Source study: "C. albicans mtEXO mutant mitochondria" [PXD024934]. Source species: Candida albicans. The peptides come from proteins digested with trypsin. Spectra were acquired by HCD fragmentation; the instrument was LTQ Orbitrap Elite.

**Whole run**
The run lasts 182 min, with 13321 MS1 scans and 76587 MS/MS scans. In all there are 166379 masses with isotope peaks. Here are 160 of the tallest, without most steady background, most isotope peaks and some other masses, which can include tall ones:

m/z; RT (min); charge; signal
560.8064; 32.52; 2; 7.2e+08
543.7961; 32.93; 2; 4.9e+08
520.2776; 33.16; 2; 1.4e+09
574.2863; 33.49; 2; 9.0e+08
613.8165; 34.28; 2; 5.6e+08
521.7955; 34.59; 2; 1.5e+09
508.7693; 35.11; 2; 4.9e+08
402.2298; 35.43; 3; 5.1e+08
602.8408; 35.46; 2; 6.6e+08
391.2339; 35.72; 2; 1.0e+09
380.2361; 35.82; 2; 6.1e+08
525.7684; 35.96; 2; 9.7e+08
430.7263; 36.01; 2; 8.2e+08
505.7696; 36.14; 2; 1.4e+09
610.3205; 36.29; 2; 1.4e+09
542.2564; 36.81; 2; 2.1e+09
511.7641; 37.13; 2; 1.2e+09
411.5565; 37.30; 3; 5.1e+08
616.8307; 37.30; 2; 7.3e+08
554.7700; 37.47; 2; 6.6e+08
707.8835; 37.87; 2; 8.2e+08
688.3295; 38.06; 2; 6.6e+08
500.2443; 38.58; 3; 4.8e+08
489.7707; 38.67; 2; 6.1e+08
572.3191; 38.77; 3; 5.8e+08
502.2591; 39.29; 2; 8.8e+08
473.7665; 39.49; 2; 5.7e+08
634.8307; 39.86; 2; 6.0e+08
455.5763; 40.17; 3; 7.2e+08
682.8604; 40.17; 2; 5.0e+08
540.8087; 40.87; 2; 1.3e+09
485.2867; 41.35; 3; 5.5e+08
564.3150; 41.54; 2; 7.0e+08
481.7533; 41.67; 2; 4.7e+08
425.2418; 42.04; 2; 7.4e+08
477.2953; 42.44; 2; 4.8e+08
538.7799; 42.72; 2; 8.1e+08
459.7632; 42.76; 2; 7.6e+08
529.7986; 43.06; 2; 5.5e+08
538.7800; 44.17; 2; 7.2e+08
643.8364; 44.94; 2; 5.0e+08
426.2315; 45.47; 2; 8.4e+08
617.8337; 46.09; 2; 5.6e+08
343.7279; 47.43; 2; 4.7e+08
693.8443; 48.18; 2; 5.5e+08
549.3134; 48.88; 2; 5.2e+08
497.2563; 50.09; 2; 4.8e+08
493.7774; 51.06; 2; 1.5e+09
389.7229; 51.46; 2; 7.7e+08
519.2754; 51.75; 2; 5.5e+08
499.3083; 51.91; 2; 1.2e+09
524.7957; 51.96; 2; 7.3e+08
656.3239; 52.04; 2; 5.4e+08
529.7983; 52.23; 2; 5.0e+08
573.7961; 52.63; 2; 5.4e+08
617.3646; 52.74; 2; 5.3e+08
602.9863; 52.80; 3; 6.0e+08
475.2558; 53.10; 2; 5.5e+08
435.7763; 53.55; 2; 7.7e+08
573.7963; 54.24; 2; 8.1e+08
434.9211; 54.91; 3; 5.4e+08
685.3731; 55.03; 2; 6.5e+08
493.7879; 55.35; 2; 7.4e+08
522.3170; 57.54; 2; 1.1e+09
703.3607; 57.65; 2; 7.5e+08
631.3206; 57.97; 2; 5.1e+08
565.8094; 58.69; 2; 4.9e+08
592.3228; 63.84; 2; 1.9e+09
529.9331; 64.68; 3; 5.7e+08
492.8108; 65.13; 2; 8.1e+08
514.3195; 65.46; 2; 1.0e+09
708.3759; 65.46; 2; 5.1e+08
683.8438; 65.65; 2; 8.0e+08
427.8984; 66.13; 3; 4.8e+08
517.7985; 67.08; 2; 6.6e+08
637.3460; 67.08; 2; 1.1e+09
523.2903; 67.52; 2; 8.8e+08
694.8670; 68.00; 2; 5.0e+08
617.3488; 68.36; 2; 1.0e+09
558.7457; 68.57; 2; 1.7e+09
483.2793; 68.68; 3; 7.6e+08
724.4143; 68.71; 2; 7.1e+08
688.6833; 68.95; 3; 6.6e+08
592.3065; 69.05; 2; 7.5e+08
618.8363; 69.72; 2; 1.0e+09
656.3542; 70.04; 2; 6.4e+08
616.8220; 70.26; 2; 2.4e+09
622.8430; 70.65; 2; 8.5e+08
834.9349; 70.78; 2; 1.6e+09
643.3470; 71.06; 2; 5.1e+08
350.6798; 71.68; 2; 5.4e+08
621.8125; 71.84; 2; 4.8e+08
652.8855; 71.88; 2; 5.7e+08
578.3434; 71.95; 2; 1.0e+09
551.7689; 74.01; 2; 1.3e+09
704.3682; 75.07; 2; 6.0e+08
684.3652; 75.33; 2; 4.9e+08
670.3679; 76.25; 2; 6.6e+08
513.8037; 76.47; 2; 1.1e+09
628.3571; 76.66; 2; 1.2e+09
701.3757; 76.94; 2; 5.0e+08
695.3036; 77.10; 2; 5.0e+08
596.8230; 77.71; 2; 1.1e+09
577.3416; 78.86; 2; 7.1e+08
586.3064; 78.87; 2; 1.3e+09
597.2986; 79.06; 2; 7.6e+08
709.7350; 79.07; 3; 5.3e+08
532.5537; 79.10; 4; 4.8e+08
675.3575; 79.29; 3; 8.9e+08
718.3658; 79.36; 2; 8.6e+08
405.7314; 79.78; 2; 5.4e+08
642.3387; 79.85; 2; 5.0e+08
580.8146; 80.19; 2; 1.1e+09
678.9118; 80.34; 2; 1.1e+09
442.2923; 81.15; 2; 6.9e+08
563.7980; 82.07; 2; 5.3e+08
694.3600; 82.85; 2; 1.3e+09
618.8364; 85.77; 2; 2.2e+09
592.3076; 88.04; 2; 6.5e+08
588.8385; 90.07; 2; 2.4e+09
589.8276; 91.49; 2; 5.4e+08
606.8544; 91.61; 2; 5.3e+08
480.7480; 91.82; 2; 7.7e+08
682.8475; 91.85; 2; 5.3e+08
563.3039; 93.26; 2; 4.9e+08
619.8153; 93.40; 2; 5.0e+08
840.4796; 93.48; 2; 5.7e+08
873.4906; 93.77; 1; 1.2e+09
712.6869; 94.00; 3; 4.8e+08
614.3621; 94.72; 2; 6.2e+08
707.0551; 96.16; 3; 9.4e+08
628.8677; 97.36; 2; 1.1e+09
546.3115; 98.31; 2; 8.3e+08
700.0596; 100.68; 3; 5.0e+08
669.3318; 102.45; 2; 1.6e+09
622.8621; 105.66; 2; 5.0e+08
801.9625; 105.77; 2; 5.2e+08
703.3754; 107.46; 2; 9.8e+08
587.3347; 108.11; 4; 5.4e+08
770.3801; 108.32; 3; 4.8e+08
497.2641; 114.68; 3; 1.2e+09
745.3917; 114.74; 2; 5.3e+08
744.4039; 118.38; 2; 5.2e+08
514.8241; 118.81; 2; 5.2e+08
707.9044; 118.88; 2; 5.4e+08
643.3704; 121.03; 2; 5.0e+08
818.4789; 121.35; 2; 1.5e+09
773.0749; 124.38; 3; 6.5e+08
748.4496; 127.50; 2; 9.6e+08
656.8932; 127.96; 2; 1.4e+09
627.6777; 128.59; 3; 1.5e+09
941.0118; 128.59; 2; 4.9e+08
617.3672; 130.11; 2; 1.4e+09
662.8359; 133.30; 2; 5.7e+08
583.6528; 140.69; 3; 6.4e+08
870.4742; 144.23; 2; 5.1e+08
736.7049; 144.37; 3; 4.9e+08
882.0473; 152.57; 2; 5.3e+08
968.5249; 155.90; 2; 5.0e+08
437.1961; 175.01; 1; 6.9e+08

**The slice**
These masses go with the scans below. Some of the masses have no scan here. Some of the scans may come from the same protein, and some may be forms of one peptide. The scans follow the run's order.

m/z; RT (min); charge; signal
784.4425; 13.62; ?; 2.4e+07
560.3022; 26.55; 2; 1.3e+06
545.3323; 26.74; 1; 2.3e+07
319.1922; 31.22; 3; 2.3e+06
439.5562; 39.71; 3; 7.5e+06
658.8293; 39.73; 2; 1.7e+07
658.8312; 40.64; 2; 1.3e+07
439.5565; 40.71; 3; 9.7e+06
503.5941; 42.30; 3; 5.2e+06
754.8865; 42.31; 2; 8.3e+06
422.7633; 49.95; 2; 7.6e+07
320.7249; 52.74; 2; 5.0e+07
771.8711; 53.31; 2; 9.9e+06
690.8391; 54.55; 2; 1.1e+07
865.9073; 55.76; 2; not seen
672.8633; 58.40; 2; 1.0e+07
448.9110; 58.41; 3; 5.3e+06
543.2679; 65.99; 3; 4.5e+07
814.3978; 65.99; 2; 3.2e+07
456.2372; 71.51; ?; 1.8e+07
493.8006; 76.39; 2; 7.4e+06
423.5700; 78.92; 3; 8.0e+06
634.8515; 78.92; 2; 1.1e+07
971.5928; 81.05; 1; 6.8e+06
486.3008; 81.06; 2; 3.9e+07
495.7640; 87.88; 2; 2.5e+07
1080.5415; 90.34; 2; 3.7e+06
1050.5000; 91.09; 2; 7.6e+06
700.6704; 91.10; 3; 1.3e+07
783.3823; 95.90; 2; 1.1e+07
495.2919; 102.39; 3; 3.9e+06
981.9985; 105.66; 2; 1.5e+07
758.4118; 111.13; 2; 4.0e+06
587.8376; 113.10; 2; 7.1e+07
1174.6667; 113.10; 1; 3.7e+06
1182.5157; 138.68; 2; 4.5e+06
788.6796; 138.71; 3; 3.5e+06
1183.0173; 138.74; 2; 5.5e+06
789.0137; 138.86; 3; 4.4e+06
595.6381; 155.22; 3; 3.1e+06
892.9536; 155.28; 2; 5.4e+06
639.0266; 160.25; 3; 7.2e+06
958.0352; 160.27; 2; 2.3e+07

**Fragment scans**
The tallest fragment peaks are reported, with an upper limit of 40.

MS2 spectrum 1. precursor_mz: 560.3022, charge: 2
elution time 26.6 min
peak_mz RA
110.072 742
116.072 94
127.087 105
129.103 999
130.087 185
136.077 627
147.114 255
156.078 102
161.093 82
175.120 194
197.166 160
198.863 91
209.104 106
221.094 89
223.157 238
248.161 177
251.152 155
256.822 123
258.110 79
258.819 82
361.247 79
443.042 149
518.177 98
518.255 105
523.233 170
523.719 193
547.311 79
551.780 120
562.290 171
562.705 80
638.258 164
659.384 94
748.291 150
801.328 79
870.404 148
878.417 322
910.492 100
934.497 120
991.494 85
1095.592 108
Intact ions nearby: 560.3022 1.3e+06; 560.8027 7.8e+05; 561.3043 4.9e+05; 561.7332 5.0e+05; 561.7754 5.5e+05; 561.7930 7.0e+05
Fragment ions:
  147.11 y1 +K
  248.16 y2 +T
  361.25 y3 +I
  547.31 y5 +GE
  878.42 y8 +SED
  991.49 y9 +I
  129.10 y1-H2O
  130.09 y1-NH3
Proposed sequence: KISEDGEITK [secure, 99%]
From: H/ACA ribonucleoprotein complex subunit NOP10 (NOP10, A0A1D8PTN4)

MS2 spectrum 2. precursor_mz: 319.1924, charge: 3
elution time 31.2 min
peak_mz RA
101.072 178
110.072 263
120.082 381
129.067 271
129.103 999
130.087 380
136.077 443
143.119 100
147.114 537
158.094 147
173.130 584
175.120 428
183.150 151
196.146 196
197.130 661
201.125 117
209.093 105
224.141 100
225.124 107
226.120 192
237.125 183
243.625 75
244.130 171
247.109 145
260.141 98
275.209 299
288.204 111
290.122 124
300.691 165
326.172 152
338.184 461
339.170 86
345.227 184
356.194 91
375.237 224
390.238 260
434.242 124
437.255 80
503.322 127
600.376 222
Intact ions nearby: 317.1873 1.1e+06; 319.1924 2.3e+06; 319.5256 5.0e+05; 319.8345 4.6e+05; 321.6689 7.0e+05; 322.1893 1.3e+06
Fragment ions:
  147.11 y1 +K
  275.21 y2 +K
  390.24 y3 +D
  503.32 y4 +L
  600.38 y5 +P
  300.69 y5²⁺
  356.19 b3 +QIN
  129.10 y1-H2O
  130.09 y1-NH3
  224.14 b2-H2O
  225.12 b2-NH3
  338.18 b3-H2O
  339.17 b3-NH3
  101.07 a1
  326.17 PLD internal
Proposed sequence: QINPLDKK [secure, 99%]
From: DNA-directed RNA polymerase (RPO41, A0A1D8PCA4)

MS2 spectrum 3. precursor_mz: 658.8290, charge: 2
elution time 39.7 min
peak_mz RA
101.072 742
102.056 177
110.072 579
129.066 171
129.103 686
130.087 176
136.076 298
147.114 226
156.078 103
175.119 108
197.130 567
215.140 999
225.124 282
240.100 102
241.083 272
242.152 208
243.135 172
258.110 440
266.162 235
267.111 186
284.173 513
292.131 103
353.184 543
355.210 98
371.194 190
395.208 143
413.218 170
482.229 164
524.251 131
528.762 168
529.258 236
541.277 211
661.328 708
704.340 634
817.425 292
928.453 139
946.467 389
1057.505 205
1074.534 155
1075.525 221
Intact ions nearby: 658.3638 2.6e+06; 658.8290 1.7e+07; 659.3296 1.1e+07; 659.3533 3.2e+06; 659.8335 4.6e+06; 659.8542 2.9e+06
Fragment ions:
  147.11 y1 +K
  284.17 y2 +H
  413.22 y3 +E
  541.28 y4 +Q
  704.34 y5 +Y
  817.43 y6 +I
  946.47 y7 +E
  1074.53 y8 +Q
  243.14 b2 +EL
  371.19 b3 +Q
  129.10 y1-H2O
  130.09 y1-NH3
  266.16 y2-H2O
  395.21 y3-H2O
  524.25 y4-NH3
  928.45 y7-H2O
  1057.51 y8-NH3
  528.76 y8-H2O²⁺
  529.26 y8-NH3²⁺
  225.12 b2-H2O
  353.18 b3-H2O
  482.23 b4-H2O
  102.06 a1
  215.14 a2
  240.10 QE-H2O internal
  242.15 LQ internal
  258.11 QE internal
  267.11 EH internal
  292.13 YQ internal
  101.07 imm Q
  110.07 imm H
  136.08 imm Y
Proposed sequence: ELQEIYQEHK [secure, 99%]
From: DNA-directed RNA polymerase (RPO41, A0A1D8PCA4)

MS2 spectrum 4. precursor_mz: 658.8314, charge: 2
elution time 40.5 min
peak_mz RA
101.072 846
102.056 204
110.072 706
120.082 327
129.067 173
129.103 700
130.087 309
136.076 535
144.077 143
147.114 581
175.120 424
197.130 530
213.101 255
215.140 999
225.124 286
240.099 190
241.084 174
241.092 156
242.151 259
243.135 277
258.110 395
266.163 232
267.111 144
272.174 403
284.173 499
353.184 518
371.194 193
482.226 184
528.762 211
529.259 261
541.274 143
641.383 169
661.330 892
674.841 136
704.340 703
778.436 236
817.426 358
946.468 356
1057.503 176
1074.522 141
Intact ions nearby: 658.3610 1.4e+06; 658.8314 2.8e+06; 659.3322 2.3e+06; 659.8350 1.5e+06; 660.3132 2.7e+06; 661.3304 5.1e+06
Same precursor as scan 3. The peaks in common include that scan's b3, y1, y2, y4, y5, y6, y7 and y8.
Fragment ions:
  147.11 y1 +K
  284.17 y2 +H
  541.27 y4 +QE
  704.34 y5 +Y
  817.43 y6 +I
  946.47 y7 +E
  1074.52 y8 +Q
  243.14 b2 +EL
  371.19 b3 +Q
  129.10 y1-H2O
  130.09 y1-NH3
  266.16 y2-H2O
  1057.50 y8-NH3
  528.76 y8-H2O²⁺
  529.26 y8-NH3²⁺
  225.12 b2-H2O
  353.18 b3-H2O
  482.23 b4-H2O
  102.06 a1
  215.14 a2
  240.10 QE-H2O internal
  242.15 LQ internal
  258.11 QE internal
  267.11 EH internal
  101.07 imm Q
  110.07 imm H
  136.08 imm Y
Proposed sequence: ELQEIYQEHK [secure, 99%]
From: DNA-directed RNA polymerase (RPO41, A0A1D8PCA4)

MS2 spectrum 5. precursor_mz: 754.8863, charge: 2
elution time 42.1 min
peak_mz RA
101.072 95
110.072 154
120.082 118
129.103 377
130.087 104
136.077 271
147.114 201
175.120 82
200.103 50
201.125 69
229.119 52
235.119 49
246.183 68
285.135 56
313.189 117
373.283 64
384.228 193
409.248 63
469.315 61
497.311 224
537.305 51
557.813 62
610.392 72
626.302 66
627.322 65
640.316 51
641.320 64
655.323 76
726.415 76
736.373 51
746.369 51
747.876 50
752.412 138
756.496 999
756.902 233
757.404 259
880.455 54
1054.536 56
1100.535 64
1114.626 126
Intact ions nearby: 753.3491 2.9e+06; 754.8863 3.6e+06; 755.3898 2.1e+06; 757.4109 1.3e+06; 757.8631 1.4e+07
Fragment ions:
  147.11 y1 +K
  246.18 y2 +V
  409.25 y3 +Y
  537.31 y5 +GA
  880.46 y8 +IDD
  640.32 y12²⁺
  1100.54 b11
  129.10 y1-H2O
  130.09 y1-NH3
  746.37 prec-NH3²⁺
  136.08 imm Y
Proposed sequence: KTNGEVIDDGAYVK [probable, 90%]
From: Large ribosomal subunit protein uL16 (RPL10, Q5AIB8)

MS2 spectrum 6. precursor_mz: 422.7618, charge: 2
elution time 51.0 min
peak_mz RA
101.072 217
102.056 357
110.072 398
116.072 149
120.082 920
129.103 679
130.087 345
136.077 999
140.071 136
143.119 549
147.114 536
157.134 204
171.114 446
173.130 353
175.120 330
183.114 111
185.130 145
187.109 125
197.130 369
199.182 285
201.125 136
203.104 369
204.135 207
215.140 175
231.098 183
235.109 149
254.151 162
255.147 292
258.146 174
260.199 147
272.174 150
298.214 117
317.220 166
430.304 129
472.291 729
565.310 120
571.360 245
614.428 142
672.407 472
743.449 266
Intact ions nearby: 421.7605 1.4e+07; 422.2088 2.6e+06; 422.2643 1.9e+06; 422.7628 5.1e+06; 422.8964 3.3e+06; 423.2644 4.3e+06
Fragment ions:
  147.11 y1 +K
  204.14 y2 +G
  317.22 y3 +L
  430.30 y4 +I
  614.43 y6 +AI
  231.10 b2 +TE
  129.10 y1-H2O
  130.09 y1-NH3
  187.11 y2-NH3
  203.10 a2
  102.06 imm E
Proposed sequence: TEAIILGK [secure, 99%]
From: DNA-directed RNA polymerase (RPO41, A0A1D8PCA4)

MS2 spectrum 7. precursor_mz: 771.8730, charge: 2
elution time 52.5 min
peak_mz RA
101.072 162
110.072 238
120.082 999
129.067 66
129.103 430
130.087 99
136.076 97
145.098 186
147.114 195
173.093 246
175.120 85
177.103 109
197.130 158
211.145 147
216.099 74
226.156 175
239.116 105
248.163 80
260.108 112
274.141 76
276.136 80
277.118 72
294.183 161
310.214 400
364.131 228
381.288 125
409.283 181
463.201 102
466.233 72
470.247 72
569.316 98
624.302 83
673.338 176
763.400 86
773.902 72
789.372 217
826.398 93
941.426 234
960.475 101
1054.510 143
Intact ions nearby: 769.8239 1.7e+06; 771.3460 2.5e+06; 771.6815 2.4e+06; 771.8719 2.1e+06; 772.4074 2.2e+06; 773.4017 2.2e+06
Fragment ions:
  147.11 y1 +K
  294.18 y2 +F
  466.23 y4 +GD
  624.30 y6 +SA
  826.40 y8 +TT
  941.43 y9 +D
  1054.51 y10 +I
  173.09 b2 +TA
  274.14 b3 +T
  129.10 y1-H2O
  130.09 y1-NH3
  145.10 a2
  216.10 SAG internal
  101.07 imm Q
  120.08 imm F
Proposed sequence: TATSQIDTTSAGDFK [secure, 99%]
From: DNA-directed RNA polymerase (RPO41, A0A1D8PCA4)

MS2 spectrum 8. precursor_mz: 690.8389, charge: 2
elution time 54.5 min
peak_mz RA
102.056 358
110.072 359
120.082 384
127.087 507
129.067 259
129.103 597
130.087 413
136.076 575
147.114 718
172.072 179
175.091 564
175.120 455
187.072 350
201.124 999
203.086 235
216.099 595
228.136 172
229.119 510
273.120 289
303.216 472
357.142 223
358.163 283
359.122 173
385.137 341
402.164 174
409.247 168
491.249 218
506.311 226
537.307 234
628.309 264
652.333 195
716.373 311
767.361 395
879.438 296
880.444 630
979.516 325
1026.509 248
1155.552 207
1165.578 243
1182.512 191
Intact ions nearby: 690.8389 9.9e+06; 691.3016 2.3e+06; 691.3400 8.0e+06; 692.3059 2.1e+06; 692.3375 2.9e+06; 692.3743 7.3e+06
Compared with scan 5, the neutral mass is about 128.09 Da lighter. Shared peaks include that scan's y1, y3, y5 and y8.
Fragment ions:
  147.11 y1 +K
  409.25 y3 +YV
  537.31 y5 +GA
  652.33 y6 +D
  767.36 y7 +D
  880.44 y8 +I
  979.52 y9 +V
  1165.58 y11 +GE
  216.10 b2 +TN
  273.12 b3 +G
  402.16 b4 +E
  129.10 y1-H2O
  130.09 y1-NH3
  385.14 b4-NH3
  359.12 DDGA internal
  102.06 imm E
  136.08 imm Y
Proposed sequence: TNGEVIDDGAYVK [secure, 99%]
From: Large ribosomal subunit protein uL16 (RPL10, Q5AIB8)

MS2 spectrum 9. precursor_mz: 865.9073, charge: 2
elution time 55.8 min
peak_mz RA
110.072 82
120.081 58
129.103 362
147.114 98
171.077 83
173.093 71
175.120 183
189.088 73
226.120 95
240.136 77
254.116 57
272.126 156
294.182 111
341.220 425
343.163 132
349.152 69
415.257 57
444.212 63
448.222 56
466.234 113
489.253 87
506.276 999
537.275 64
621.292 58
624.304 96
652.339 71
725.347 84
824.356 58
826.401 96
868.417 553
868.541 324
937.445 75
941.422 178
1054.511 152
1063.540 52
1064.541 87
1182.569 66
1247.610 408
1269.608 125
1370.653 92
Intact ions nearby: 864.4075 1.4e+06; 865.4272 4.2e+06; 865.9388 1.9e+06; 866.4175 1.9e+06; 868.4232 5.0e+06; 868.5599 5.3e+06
Compared with scan 7, the neutral mass is about 188.07 Da heavier. The peaks in common include that scan's y1, y2, y4, y6, y8, y9 and y10.
Fragment ions:
  147.11 y1 +K
  294.18 y2 +F
  466.23 y4 +GD
  537.28 y5 +A
  624.30 y6 +S
  725.35 y7 +T
  826.40 y8 +T
  941.42 y9 +D
  1054.51 y10 +I
  1182.57 y11 +Q
  1269.61 y12 +S
  1370.65 y13 +T
  189.09 b2 +TS
  129.10 y1-H2O
  448.22 y4-H2O
  171.08 b2-H2O
  272.13 b3-H2O
  343.16 b4-H2O
  444.21 b5-H2O
  120.08 imm F
Proposed sequence: TSTATSQIDTTSAGDFK [probable, 90%]
From: DNA-directed RNA polymerase (RPO41, A0A1D8PCA4)

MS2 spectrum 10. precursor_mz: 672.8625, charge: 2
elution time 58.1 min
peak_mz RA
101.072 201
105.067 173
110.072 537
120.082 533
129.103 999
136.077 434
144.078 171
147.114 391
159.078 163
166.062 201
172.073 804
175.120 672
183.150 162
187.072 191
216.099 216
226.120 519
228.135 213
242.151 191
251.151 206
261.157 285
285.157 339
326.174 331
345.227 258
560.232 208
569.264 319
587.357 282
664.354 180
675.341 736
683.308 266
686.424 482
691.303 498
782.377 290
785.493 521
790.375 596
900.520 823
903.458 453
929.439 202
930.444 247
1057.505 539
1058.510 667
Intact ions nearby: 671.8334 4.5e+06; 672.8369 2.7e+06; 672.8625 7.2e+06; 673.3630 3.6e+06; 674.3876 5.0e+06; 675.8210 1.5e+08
Fragment ions:
  175.12 y1 +R
  345.23 y3 +GL
  587.36 y5 +IE
  686.42 y6 +V
  785.49 y7 +V
  900.52 y8 +D
  560.23 b5
  664.35 prec-NH3²⁺
Proposed sequence: DSNKDVVIEGLR [secure, 99%]
From: Large ribosomal subunit protein uL16 (RPL10, Q5AIB8)

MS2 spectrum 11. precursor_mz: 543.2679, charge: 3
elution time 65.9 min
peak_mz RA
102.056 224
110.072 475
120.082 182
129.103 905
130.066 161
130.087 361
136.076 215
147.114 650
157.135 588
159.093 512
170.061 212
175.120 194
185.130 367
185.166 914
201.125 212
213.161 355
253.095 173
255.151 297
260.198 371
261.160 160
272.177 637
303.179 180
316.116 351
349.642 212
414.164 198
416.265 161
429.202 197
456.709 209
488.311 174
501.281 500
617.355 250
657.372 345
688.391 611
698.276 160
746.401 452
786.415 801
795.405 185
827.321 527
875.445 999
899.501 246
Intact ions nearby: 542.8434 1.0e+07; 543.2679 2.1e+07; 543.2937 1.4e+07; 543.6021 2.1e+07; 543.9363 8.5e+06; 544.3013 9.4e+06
Fragment ions:
  147.11 y1 +K
  260.20 y2 +L
  488.31 y4 +DI
  617.36 y5 +E
  688.39 y6 +A
  698.28 b6
  349.64 b6²⁺
  827.32 b7 +E
  414.16 b7²⁺
  129.10 y1-H2O
  130.09 y1-NH3
  316.12 AED internal
  429.20 DEIA internal
  102.06 imm E
  110.07 imm H
Proposed sequence: SKDHDDEIAEDILK [secure, 99%]
From: DNA-directed RNA polymerase (RPO41, A0A1D8PCA4)

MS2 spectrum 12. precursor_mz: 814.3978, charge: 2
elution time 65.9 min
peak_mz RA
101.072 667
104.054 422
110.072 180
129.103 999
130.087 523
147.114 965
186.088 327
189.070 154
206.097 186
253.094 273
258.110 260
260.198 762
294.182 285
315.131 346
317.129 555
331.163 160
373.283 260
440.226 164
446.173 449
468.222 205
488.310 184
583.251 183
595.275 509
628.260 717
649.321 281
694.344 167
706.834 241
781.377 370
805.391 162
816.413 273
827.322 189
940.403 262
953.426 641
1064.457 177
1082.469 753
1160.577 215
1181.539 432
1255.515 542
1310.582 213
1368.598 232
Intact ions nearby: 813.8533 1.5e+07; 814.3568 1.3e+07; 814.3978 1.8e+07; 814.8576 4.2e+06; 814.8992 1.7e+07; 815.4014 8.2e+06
The same neutral mass as scan 11, in a different charge state and at about the same time. Shared peaks include that scan's b7, y1, y2 and y4.
Fragment ions:
  147.11 y1 +K
  260.20 y2 +L
  373.28 y3 +I
  488.31 y4 +D
  1160.58 y10
  649.32 y11²⁺ +H
  706.83 y12²⁺ +D
  331.16 b3 +SKD
  468.22 b4 +H
  583.25 b5 +D
  827.32 b7 +DE
  940.40 b8 +I
  1255.52 b11 +AED
  628.26 b11²⁺
  1368.60 b12 +I
  129.10 y1-H2O
  130.09 y1-NH3
  440.23 a4
  805.39 prec-H2O²⁺
  253.09 DH internal
  110.07 imm H
Proposed sequence: SKDHDDEIAEDILK [secure, 99%]
From: DNA-directed RNA polymerase (RPO41, A0A1D8PCA4)
Further peaks fit a co-eluting peptide: MGQEVEGDSVGDEFK, 2+, precursor 813.85. Ions: b2 189.07, y2 294.18, b3 317.13, b4 446.17, y5 595.28, y6 694.34, y7 781.38, y9 953.43, y10 1082.47, y11 1181.54, y12 1310.58

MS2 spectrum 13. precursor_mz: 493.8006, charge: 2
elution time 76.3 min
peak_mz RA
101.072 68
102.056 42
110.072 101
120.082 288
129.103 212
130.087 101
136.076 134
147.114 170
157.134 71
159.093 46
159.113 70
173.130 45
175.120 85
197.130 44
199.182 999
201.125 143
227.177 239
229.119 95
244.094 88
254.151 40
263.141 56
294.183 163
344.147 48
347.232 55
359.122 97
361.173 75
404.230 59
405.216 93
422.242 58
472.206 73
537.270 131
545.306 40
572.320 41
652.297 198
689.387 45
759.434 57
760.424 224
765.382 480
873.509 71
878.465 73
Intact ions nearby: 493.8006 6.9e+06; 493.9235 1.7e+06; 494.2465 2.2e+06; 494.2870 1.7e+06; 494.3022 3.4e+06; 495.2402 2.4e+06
Fragment ions:
  147.11 y1 +K
  347.23 y3 +SL
  689.39 y6 +NLD
  760.42 y7 +A
  873.51 y8 +L
  227.18 b2 +IL
  129.10 y1-H2O
  130.09 y1-NH3
  199.18 a2
Proposed sequence: ILANLDSLK [secure, 99%]
From: Linker nucleoporin (NUP82, A0A1D8PQA2)

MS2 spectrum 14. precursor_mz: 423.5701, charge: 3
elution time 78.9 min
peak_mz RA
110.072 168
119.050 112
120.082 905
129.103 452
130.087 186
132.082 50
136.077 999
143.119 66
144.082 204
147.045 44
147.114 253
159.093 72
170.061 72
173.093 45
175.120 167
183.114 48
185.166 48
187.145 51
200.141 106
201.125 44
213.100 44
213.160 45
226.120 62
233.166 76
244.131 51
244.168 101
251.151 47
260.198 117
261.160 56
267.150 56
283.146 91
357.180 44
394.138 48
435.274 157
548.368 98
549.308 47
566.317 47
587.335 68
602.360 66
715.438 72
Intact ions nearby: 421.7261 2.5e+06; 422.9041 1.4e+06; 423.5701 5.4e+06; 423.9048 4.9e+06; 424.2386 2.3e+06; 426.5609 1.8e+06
Fragment ions:
  147.11 y1 +K
  260.20 y2 +L
  244.17 y4²⁺ +QV
  602.36 y5 +D
  715.44 y6 +I
  129.10 y1-H2O
  130.09 y1-NH3
  283.15 a2
  185.17 VL-CO internal
  213.16 VL internal
  244.13 DK internal
  357.18 IDQ internal
  120.08 imm F
  136.08 imm Y
Proposed sequence: YFDKIDQVLK [secure, 99%]
From: DNA-directed RNA polymerase (RPO41, A0A1D8PCA4)

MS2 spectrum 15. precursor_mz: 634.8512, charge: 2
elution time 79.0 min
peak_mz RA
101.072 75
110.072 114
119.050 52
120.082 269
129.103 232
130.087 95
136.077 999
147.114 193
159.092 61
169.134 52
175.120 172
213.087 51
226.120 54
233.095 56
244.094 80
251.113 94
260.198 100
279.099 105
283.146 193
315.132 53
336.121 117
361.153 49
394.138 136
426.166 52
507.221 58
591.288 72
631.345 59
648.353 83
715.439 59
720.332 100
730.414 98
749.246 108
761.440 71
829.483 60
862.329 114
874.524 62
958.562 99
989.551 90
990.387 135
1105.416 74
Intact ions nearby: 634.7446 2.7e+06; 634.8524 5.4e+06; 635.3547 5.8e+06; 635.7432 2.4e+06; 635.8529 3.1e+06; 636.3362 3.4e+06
The same neutral mass as scan 14, in a different charge state and at about the same time. The peaks in common include that scan's y1, y2 and y6.
Fragment ions:
  147.11 y1 +K
  260.20 y2 +L
  715.44 y6
  958.56 y8 +DK
  426.17 b3 +YFD
  129.10 y1-H2O
  130.09 y1-NH3
  283.15 a2
  244.09 DQ internal
  101.07 imm Q
  120.08 imm F
  136.08 imm Y
Proposed sequence: YFDKIDQVLK [secure, 99%]
From: DNA-directed RNA polymerase (RPO41, A0A1D8PCA4)

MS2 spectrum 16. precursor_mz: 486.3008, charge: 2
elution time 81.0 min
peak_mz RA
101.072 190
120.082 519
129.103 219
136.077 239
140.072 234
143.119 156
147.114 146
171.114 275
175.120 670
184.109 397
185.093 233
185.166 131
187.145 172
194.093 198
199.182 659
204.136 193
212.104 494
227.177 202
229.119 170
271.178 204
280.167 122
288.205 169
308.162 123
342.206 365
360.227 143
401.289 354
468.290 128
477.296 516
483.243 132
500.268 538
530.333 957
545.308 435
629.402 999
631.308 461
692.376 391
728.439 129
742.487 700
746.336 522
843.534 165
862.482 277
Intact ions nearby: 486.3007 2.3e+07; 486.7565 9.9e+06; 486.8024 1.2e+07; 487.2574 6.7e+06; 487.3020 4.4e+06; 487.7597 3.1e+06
Fragment ions:
  175.12 y1 +R
  288.21 y2 +L
  401.29 y3 +I
  530.33 y4 +E
  629.40 y5 +V
  742.49 y6 +I
  843.53 y7 +T
  271.18 y2-NH3
  212.10 b2-H2O
  101.07 a1
  477.30 prec-H2O²⁺
  229.12 VE internal
Proposed sequence: QTIVEILR [secure, 99%]
From: DNA-directed RNA polymerase (RPO41, A0A1D8PCA4)
Further peaks fit a co-eluting peptide: LLDMPPMR, 2+, precursor 486.76. Ions: b2 227.18, b3 342.21, y4 500.27, y5 631.31, y6 746.34

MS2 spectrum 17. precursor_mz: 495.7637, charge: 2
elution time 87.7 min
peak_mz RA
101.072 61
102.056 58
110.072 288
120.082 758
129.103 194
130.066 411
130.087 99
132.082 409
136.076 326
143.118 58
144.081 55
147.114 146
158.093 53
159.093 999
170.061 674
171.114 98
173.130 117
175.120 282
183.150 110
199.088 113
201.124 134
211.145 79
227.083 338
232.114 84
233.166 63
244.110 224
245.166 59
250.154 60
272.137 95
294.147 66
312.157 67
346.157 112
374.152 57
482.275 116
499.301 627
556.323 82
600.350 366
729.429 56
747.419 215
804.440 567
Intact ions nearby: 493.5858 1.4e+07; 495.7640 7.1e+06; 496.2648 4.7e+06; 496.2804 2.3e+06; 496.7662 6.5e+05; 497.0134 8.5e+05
Fragment ions:
  175.12 y1 +R
  499.30 y4 +PLN
  250.15 y4²⁺
  600.35 y5 +T
  747.42 y6 +F
  804.44 y7 +G
  244.11 b2 +WG
  158.09 y1-NH3
  272.14 y2-NH3
  482.28 y4-NH3
  183.15 PL-CO internal
  211.15 PL internal
  120.08 imm F
  159.09 imm W
Proposed sequence: WGFTPLNR [secure, 99%]
From: Large ribosomal subunit protein uL16 (RPL10, Q5AIB8)

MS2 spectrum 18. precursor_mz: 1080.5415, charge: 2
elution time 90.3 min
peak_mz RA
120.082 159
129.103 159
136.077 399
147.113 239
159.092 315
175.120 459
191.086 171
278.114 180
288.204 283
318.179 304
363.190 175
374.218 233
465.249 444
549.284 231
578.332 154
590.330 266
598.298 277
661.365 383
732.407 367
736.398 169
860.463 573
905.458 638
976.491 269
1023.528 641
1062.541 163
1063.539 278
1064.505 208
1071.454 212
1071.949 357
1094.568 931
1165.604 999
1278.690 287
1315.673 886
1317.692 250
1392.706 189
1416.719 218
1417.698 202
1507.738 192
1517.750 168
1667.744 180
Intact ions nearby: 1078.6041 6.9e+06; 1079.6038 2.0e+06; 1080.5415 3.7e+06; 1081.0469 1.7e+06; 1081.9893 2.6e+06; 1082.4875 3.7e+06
Fragment ions:
  175.12 y1 +R
  549.28 y4 +PYN
  905.46 y8
  976.49 y9 +A
  1315.67 y12 +PEL
  1416.72 y13 +T
  136.08 imm Y
  159.09 imm W
Proposed sequence: LWTGNATTPELAPASTPYNR [probable, 90%]
From: Linker nucleoporin (NUP82, A0A1D8PQA2)

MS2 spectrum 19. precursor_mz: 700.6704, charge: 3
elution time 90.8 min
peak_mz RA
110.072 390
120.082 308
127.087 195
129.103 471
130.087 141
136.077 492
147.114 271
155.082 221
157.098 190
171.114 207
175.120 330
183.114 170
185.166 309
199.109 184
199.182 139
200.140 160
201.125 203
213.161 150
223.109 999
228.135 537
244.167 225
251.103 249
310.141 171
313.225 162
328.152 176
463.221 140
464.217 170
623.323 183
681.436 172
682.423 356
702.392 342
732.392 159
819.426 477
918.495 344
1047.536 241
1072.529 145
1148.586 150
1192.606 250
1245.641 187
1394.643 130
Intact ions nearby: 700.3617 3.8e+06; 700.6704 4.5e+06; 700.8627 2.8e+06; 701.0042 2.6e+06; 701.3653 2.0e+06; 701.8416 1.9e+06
Fragment ions:
  147.11 y1 +K
  1394.64 y11
  251.10 b2 +SY
  129.10 y1-H2O
  130.09 y1-NH3
  223.11 a2
  136.08 imm Y
Proposed sequence: SYLNLNPEKYDLDEEEK as its M+1 isotope [uncertain, 50%]
From: DNA-directed RNA polymerase (RPO41, A0A1D8PCA4), if the peptide is right

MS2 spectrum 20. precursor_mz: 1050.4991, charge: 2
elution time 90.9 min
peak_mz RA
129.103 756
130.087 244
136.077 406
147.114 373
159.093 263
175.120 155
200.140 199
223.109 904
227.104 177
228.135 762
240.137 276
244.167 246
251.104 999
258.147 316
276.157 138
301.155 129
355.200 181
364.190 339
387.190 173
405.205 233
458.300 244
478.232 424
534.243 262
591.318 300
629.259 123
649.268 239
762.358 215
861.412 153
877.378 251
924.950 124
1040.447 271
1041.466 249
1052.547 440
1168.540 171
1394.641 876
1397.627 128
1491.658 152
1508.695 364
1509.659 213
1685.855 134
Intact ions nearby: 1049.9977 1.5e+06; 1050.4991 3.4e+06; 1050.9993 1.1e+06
Fragment ions:
  147.11 y1 +K
  276.16 y2 +E
  405.21 y3 +E
  534.24 y4 +E
  649.27 y5 +D
  762.36 y6 +L
  877.38 y7 +D
  1040.45 y8 +Y
  1168.54 y9 +K
  1394.64 y11 +PE
  1508.70 y12 +N
  924.95 y15²⁺ +LNL
  251.10 b2 +SY
  364.19 b3 +L
  478.23 b4 +N
  591.32 b5 +L
  129.10 y1-H2O
  130.09 y1-NH3
  258.15 y2-H2O
  387.19 y3-H2O
  1491.66 y12-NH3
  223.11 a2
  200.14 LN-CO internal
  227.10 PE internal
  228.14 LN internal
  355.20 PEK internal
  136.08 imm Y
Proposed sequence: SYLNLNPEKYDLDEEEK as its M+1 isotope [secure, 99%]
From: DNA-directed RNA polymerase (RPO41, A0A1D8PCA4)

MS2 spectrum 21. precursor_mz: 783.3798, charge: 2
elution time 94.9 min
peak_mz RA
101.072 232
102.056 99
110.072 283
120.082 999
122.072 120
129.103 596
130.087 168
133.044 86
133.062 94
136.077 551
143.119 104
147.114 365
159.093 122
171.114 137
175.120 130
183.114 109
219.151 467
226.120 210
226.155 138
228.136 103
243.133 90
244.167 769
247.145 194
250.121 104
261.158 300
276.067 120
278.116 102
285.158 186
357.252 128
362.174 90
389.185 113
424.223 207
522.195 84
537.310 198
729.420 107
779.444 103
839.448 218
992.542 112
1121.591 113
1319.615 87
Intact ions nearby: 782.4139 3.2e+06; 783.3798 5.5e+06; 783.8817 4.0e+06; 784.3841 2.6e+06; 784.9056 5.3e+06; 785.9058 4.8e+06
Fragment ions:
  147.11 y1 +K
  244.17 y2 +P
  357.25 y3 +I
  729.42 y7
  1319.62 y12
  247.15 b2 +VF
  362.17 b3 +D
  129.10 y1-H2O
  130.09 y1-NH3
  226.16 y2-H2O
  219.15 a2
  276.07 DC(+57.02) internal
  120.08 imm F
  133.04 imm C(cam)
Proposed sequence: VFDC(+57.02)DSIDASVIPK [secure, 99%]
From: DNA-directed RNA polymerase (RPO41, A0A1D8PCA4)

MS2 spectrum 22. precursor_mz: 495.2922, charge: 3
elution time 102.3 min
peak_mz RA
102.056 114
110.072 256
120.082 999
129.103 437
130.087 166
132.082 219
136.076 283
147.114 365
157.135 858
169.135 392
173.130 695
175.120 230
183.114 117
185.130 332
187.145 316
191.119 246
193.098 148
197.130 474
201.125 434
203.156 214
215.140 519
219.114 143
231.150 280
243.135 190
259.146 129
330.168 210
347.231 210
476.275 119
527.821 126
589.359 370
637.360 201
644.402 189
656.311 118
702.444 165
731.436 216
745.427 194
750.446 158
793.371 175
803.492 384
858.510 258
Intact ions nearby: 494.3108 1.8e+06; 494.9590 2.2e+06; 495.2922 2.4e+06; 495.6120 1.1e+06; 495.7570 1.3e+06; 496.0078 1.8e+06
Fragment ions:
  175.12 y1 +R
  745.43 y6
  858.51 y7 +I
  527.82 y9²⁺ +PV
  201.13 b2 +SL
  330.17 b3 +E
  183.11 b2-H2O
  173.13 a2
  102.06 imm E
Proposed sequence: SLEVPVIDVDLKR as its M+1 isotope [secure, 99%]
From: Linker nucleoporin (NUP82, A0A1D8PQA2)

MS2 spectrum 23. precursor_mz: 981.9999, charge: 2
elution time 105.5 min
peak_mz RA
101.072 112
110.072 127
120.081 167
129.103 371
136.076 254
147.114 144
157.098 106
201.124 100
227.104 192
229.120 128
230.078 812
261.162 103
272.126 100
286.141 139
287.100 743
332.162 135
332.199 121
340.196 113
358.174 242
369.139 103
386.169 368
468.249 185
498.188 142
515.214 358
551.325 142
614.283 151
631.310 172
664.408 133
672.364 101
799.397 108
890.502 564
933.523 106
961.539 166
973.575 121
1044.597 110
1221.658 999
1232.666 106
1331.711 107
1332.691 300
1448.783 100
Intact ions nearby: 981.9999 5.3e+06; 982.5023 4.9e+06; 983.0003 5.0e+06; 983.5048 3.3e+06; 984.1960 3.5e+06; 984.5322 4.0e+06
Fragment ions:
  147.11 y1 +K
  551.33 y4 +QYL
  664.41 y5 +I
  890.50 y7 +PE
  961.54 y8 +A
  1221.66 y10 +PY
  1448.78 y12 +VQ
  230.08 b2 +ND
  287.10 b3 +G
  386.17 b4 +V
  515.21 b5 +E
  614.28 b6 +V
  129.10 y1-H2O
  1331.71 y11-H2O
  1332.69 y11-NH3
  369.14 b4-NH3
  498.19 b5-NH3
  358.17 a4
  157.10 GV internal
  201.12 VE-CO internal
  227.10 PE internal
  229.12 VE internal
  272.13 DGV internal
  286.14 GVE internal
  332.16 PYA internal
  468.25 PEIQ internal
  631.31 PEIQY internal
  101.07 imm Q
  136.08 imm Y
Proposed sequence: NDGVEVQPYAPEIQYLK [secure, 99%]
From: DNA-directed RNA polymerase (RPO41, A0A1D8PCA4)

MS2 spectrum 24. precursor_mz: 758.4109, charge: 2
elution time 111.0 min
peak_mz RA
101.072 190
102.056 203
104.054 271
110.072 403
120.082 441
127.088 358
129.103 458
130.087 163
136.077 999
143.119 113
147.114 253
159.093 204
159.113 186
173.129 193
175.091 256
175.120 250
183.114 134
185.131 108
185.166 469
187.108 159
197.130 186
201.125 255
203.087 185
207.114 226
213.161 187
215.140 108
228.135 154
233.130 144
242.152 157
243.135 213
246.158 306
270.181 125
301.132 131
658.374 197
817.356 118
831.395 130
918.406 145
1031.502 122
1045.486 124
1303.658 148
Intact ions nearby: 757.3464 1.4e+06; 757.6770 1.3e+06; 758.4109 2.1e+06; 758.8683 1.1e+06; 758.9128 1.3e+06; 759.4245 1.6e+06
Fragment ions:
  147.11 y1 +K
  1303.66 y11
  213.16 b2 +LV
  129.10 y1-H2O
  130.09 y1-NH3
  185.17 a2
  101.07 imm Q
  102.06 imm E
  104.05 imm M
Proposed sequence: LVNDMEVIQIVDK [outside chance, 35%]
From: Linker nucleoporin (NUP82, A0A1D8PQA2), if the peptide is right

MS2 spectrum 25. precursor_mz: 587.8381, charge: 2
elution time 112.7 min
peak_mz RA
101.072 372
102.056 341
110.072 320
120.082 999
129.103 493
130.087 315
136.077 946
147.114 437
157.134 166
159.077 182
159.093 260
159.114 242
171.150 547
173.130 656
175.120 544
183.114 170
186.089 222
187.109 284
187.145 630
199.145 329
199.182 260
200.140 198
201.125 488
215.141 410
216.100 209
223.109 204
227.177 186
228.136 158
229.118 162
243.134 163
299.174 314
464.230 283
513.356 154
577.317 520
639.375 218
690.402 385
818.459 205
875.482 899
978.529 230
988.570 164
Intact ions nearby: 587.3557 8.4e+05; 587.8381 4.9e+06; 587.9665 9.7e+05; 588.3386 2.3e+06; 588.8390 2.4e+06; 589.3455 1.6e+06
Fragment ions:
  175.12 y1 +R
  464.23 y4 +MSA
  577.32 y5 +I
  690.40 y6 +I
  818.46 y7 +Q
  875.48 y8 +G
  988.57 y9 +I
  187.11 b2 +VS
  159.11 a2
  299.17 IGQ internal
  101.07 imm Q
Proposed sequence: VSIGQIIMSAR [secure, 99%]
From: Large ribosomal subunit protein uL16 (RPL10, Q5AIB8)

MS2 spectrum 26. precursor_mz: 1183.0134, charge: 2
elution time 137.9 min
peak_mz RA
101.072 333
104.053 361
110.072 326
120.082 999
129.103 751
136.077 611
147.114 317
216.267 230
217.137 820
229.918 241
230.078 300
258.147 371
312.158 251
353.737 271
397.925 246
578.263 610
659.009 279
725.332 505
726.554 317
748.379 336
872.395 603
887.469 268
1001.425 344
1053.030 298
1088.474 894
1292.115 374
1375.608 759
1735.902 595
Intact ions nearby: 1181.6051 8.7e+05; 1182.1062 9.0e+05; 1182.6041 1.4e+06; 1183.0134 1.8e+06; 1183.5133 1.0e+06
Fragment ions:
  147.11 y1 +K
  578.26 y5
  725.33 y6 +F
  872.40 y7 +F
  1001.43 y8 +E
  1088.47 y9 +S
  1375.61 y12 +SSI
  129.10 y1-H2O
  258.15 y2-H2O
  217.14 a2
  230.08 ND internal
  101.07 imm Q
  104.05 imm M
  120.08 imm F
Proposed sequence: MLNDSDNAQSSISEFFGNMEK as its M+1 isotope [favoured, 70%]; else MLNDSDN(+0.98)AQSSISEFFGNMEK [outside chance, 10%]; else MLN(+0.98)DSDNAQSSISEFFGNMEK [outside chance, 5%]
Deamidation and a 13C precursor both add about 1 Da.
From: DNA-directed RNA polymerase (RPO41, A0A1D8PCA4)

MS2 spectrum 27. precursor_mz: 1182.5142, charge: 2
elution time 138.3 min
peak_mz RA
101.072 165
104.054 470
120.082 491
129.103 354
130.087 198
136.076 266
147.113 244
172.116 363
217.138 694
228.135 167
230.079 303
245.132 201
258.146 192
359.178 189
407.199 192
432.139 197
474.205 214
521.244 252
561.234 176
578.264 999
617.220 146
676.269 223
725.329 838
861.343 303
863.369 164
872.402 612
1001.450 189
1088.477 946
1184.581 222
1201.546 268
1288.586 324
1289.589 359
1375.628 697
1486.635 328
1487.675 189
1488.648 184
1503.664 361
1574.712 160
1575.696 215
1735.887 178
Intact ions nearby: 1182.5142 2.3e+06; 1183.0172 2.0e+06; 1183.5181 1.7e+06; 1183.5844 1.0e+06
Fragment ions:
  147.11 y1 +K
  407.20 y3 +ME
  521.24 y4 +N
  578.26 y5 +G
  725.33 y6 +F
  872.40 y7 +F
  1001.45 y8 +E
  1088.48 y9 +S
  1201.55 y10 +I
  1288.59 y11 +S
  1375.63 y12 +S
  1503.66 y13 +Q
  1574.71 y14 +A
  245.13 b2 +ML
  359.18 b3 +N
  474.21 b4 +D
  561.23 b5 +S
  676.27 b6 +D
  861.34 b8 +NA
  129.10 y1-H2O
  130.09 y1-NH3
  258.15 y2-H2O
  1486.64 y13-NH3
  217.14 a2
  228.14 LN internal
  230.08 ND internal
  432.14 NDSD internal
  101.07 imm Q
  104.05 imm M
  120.08 imm F
  1289.59 y11 13C
Proposed sequence: MLNDSDNAQSSISEFFGNMEK [secure, 99%]
From: DNA-directed RNA polymerase (RPO41, A0A1D8PCA4)

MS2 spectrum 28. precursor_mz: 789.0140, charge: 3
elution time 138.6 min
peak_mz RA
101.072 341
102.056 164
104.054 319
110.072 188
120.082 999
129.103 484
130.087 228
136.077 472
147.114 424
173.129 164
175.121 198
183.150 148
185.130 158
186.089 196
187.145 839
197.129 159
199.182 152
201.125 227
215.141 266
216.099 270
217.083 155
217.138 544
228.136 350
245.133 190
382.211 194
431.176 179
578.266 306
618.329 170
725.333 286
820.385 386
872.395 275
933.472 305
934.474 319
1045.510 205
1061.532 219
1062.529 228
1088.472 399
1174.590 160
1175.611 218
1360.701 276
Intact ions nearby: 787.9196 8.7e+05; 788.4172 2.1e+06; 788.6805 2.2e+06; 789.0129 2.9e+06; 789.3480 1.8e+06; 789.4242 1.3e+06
Fragment ions:
  147.11 y1 +K
  578.27 y5
  725.33 y6 +F
  872.40 y7 +F
  1088.47 y9 +SE
  245.13 b2 +ML
  129.10 y1-H2O
  130.09 y1-NH3
  217.14 a2
  101.07 imm Q
  102.06 imm E
  104.05 imm M
  120.08 imm F
Proposed sequence: MLNDSDNAQSSISEFFGNMEK as its M+1 isotope [probable, 90%]
From: DNA-directed RNA polymerase (RPO41, A0A1D8PCA4)

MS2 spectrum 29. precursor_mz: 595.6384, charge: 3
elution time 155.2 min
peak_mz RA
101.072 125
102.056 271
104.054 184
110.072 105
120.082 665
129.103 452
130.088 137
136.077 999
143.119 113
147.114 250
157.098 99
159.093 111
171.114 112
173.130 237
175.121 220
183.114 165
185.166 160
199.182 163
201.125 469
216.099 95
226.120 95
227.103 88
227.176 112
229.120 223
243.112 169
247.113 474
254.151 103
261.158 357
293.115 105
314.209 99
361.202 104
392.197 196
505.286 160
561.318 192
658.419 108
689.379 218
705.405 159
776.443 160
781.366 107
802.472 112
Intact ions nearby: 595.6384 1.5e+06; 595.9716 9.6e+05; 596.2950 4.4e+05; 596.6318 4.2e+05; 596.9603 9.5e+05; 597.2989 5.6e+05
Fragment ions:
  147.11 y1 +K
  261.16 y2 +N
  392.20 y3 +M
  505.29 y4 +L
  705.41 y6 +SL
  776.44 y7 +A
  229.12 b2 +VE
  781.37 b6
  129.10 y1-H2O
  130.09 y1-NH3
  201.13 a2
  143.12 VA-CO internal
  171.11 VA internal
  199.18 LL-CO internal
  227.18 LL internal
  243.11 NQ internal
  293.12 YE internal
  314.21 SLL internal
  101.07 imm Q
  102.06 imm E
  104.05 imm M
  120.08 imm F
  136.08 imm Y
Proposed sequence: VENQFYEVASLLMNK [secure, 99%]
From: Linker nucleoporin (NUP82, A0A1D8PQA2)

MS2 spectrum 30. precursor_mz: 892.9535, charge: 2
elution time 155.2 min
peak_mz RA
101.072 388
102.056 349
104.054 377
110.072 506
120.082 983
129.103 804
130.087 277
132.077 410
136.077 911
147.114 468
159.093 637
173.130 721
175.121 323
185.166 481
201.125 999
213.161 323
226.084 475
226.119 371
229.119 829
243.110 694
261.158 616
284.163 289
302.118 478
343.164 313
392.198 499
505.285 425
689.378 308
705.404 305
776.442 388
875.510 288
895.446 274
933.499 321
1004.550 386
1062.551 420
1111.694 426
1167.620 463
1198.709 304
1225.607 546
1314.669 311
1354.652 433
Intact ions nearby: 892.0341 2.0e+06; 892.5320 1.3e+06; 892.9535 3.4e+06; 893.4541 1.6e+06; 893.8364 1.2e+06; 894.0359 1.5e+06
The same neutral mass as scan 29, in a different charge state and at about the same time. Shared peaks include scan 29's b2, y1, y2, y3, y4, y6 and y7.
Fragment ions:
  147.11 y1 +K
  261.16 y2 +N
  392.20 y3 +M
  505.29 y4 +L
  705.40 y6 +SL
  776.44 y7 +A
  875.51 y8 +V
  1004.55 y9 +E
  1167.62 y10 +Y
  1314.67 y11 +F
  229.12 b2 +VE
  343.16 b3 +N
  129.10 y1-H2O
  130.09 y1-NH3
  201.13 a2
  243.11 NQ internal
  101.07 imm Q
  102.06 imm E
  104.05 imm M
  120.08 imm F
  136.08 imm Y
Proposed sequence: VENQFYEVASLLMNK [secure, 99%]
From: Linker nucleoporin (NUP82, A0A1D8PQA2)
Further peaks fit a co-eluting peptide: MTSLEYEMLQSIWR, 2+, precursor 893.93. Ions: y1 175.12, y5 689.38, y7 933.50, y8 1062.55, y9 1225.61, y10 1354.65

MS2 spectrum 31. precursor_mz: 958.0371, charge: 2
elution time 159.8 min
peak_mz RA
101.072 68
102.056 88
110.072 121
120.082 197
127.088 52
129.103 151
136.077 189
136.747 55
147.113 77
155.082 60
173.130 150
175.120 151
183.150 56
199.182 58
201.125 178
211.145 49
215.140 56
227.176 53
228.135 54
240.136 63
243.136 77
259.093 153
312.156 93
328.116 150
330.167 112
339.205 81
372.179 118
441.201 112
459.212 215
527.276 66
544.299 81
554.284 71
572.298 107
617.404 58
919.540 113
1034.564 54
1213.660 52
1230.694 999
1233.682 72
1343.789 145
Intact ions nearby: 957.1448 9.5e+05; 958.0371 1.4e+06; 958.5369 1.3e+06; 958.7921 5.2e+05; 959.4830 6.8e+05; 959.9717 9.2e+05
Fragment ions:
  175.12 y1 +R
  919.54 y8
  1034.56 y9 +D
  1230.69 y11 +PV
  1343.79 y12 +L
  201.13 b2 +SL
  330.17 b3 +E
  459.21 b4 +E
  572.30 b5 +L
  1213.66 y11-NH3
  312.16 b3-H2O
  441.20 b4-H2O
  554.28 b5-H2O
  173.13 a2
  544.30 a5
  183.15 LP-CO internal
  199.18 LL-CO internal
  211.15 LP internal
  215.14 LE-CO internal
  227.18 LL internal
  228.14 QV internal
  243.14 LE internal
  259.09 EE internal
  372.18 LEE internal
  101.07 imm Q
  102.06 imm E
  120.08 imm F
Proposed sequence: SLEELLPVDSFGLQVIR [secure, 99%]
From: DNA-directed RNA polymerase (RPO41, A0A1D8PCA4)

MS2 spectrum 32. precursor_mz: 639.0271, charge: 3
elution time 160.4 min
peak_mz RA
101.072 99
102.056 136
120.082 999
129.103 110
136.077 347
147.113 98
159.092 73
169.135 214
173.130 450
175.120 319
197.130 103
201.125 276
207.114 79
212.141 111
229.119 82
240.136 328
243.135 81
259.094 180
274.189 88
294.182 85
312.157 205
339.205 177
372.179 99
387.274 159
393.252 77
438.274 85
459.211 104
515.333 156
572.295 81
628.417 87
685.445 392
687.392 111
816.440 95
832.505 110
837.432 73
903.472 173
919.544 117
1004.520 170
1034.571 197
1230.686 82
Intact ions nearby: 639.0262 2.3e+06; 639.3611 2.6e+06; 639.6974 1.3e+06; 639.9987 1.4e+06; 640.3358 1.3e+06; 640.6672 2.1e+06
Same neutral mass as scan 31, at another charge. The peaks in common include that scan's b2, b4, b5, y1, y8, y9 and y11.
Fragment ions:
  175.12 y1 +R
  387.27 y3 +VI
  515.33 y4 +Q
  628.42 y5 +L
  685.45 y6 +G
  832.51 y7 +F
  919.54 y8 +S
  1034.57 y9 +D
  1230.69 y11 +PV
  201.13 b2 +SL
  459.21 b4 +EE
  572.30 b5 +L
  312.16 b3-H2O
  173.13 a2
  169.14 PV-CO internal
  197.13 PV internal
  243.14 LE internal
  259.09 EE internal
  372.18 LEE internal
  101.07 imm Q
  102.06 imm E
  120.08 imm F
Proposed sequence: SLEELLPVDSFGLQVIR [secure, 99%]
From: DNA-directed RNA polymerase (RPO41, A0A1D8PCA4)

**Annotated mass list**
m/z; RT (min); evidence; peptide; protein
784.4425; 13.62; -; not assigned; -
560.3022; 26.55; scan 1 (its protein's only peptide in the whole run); KISEDGEITK; NOP10 (rests on one peptide)
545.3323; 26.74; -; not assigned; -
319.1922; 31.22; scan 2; QINPLDKK; RPO41
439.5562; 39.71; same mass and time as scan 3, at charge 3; ELQEIYQEHK; RPO41
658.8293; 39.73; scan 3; ELQEIYQEHK; RPO41
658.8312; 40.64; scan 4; ELQEIYQEHK; RPO41
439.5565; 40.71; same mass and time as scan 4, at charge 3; ELQEIYQEHK; RPO41
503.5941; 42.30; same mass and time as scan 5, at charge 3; KTNGEVIDDGAYVK; RPL10
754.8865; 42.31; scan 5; KTNGEVIDDGAYVK; RPL10
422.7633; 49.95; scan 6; TEAIILGK; RPO41
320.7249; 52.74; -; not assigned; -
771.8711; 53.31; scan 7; TATSQIDTTSAGDFK; RPO41
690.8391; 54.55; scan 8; TNGEVIDDGAYVK; RPL10
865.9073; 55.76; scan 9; TSTATSQIDTTSAGDFK; RPO41
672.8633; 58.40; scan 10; DSNKDVVIEGLR; RPL10
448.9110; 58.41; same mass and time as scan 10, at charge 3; DSNKDVVIEGLR; RPL10
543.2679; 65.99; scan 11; SKDHDDEIAEDILK; RPO41
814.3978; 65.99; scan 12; SKDHDDEIAEDILK; RPO41
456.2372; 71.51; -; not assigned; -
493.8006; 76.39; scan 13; ILANLDSLK; NUP82
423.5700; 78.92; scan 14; YFDKIDQVLK; RPO41
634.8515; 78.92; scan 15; YFDKIDQVLK; RPO41
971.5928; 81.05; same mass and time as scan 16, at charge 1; QTIVEILR; RPO41
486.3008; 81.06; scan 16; QTIVEILR; RPO41
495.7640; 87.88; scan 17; WGFTPLNR; RPL10
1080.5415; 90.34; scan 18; LWTGNATTPELAPASTPYNR; NUP82
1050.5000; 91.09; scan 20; SYLNLNPEKYDLDEEEK as its M+1 isotope; RPO41
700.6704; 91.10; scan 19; SYLNLNPEKYDLDEEEK as its M+1 isotope (uncertain); RPO41, if the peptide is right
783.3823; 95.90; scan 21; VFDC(+57.02)DSIDASVIPK; RPO41
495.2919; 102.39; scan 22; SLEVPVIDVDLKR as its M+1 isotope; NUP82
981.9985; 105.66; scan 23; NDGVEVQPYAPEIQYLK; RPO41
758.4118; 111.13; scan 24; LVNDMEVIQIVDK (only a guess); NUP82, if the peptide is right
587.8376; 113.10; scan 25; VSIGQIIMSAR; RPL10
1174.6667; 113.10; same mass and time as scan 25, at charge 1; VSIGQIIMSAR; RPL10
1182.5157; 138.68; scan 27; MLNDSDNAQSSISEFFGNMEK; RPO41
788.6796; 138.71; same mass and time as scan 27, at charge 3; MLNDSDNAQSSISEFFGNMEK; RPO41
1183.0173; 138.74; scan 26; MLNDSDNAQSSISEFFGNMEK as its M+1 isotope (uncertain); RPO41
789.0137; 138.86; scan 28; MLNDSDNAQSSISEFFGNMEK as its M+1 isotope; RPO41
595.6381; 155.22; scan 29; VENQFYEVASLLMNK; NUP82
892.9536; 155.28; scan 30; VENQFYEVASLLMNK; NUP82
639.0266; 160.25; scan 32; SLEELLPVDSFGLQVIR; RPO41
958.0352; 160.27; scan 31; SLEELLPVDSFGLQVIR; RPO41

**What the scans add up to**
- Scans 2, 3, 4, 6, 7, 9, 11, 12, 14, 15, 16, 20, 21, 23, 26, 27, 28, 31 and 32: 13 peptides of DNA-directed RNA polymerase (RPO41, A0A1D8PCA4). These scans cover residues 28-44, 80-96, 105-121, 132-141, 193-229, 242-279 and 285-309 of its 1300 residues. Scan 19 may belong here too.
- Scans 5, 8, 10, 17 and 25: 5 peptides of Large ribosomal subunit protein uL16 (RPL10, Q5AIB8). These scans cover residues 129-139, 142-153, 171-178 and 185-198 of its 220 residues.
- Scans 13, 18, 22, 29 and 30: 4 peptides of Linker nucleoporin (NUP82, A0A1D8PQA2). These scans cover residues 23-42, 76-90, 166-178 and 633-641 of its 798 residues. Scan 24 may belong here too.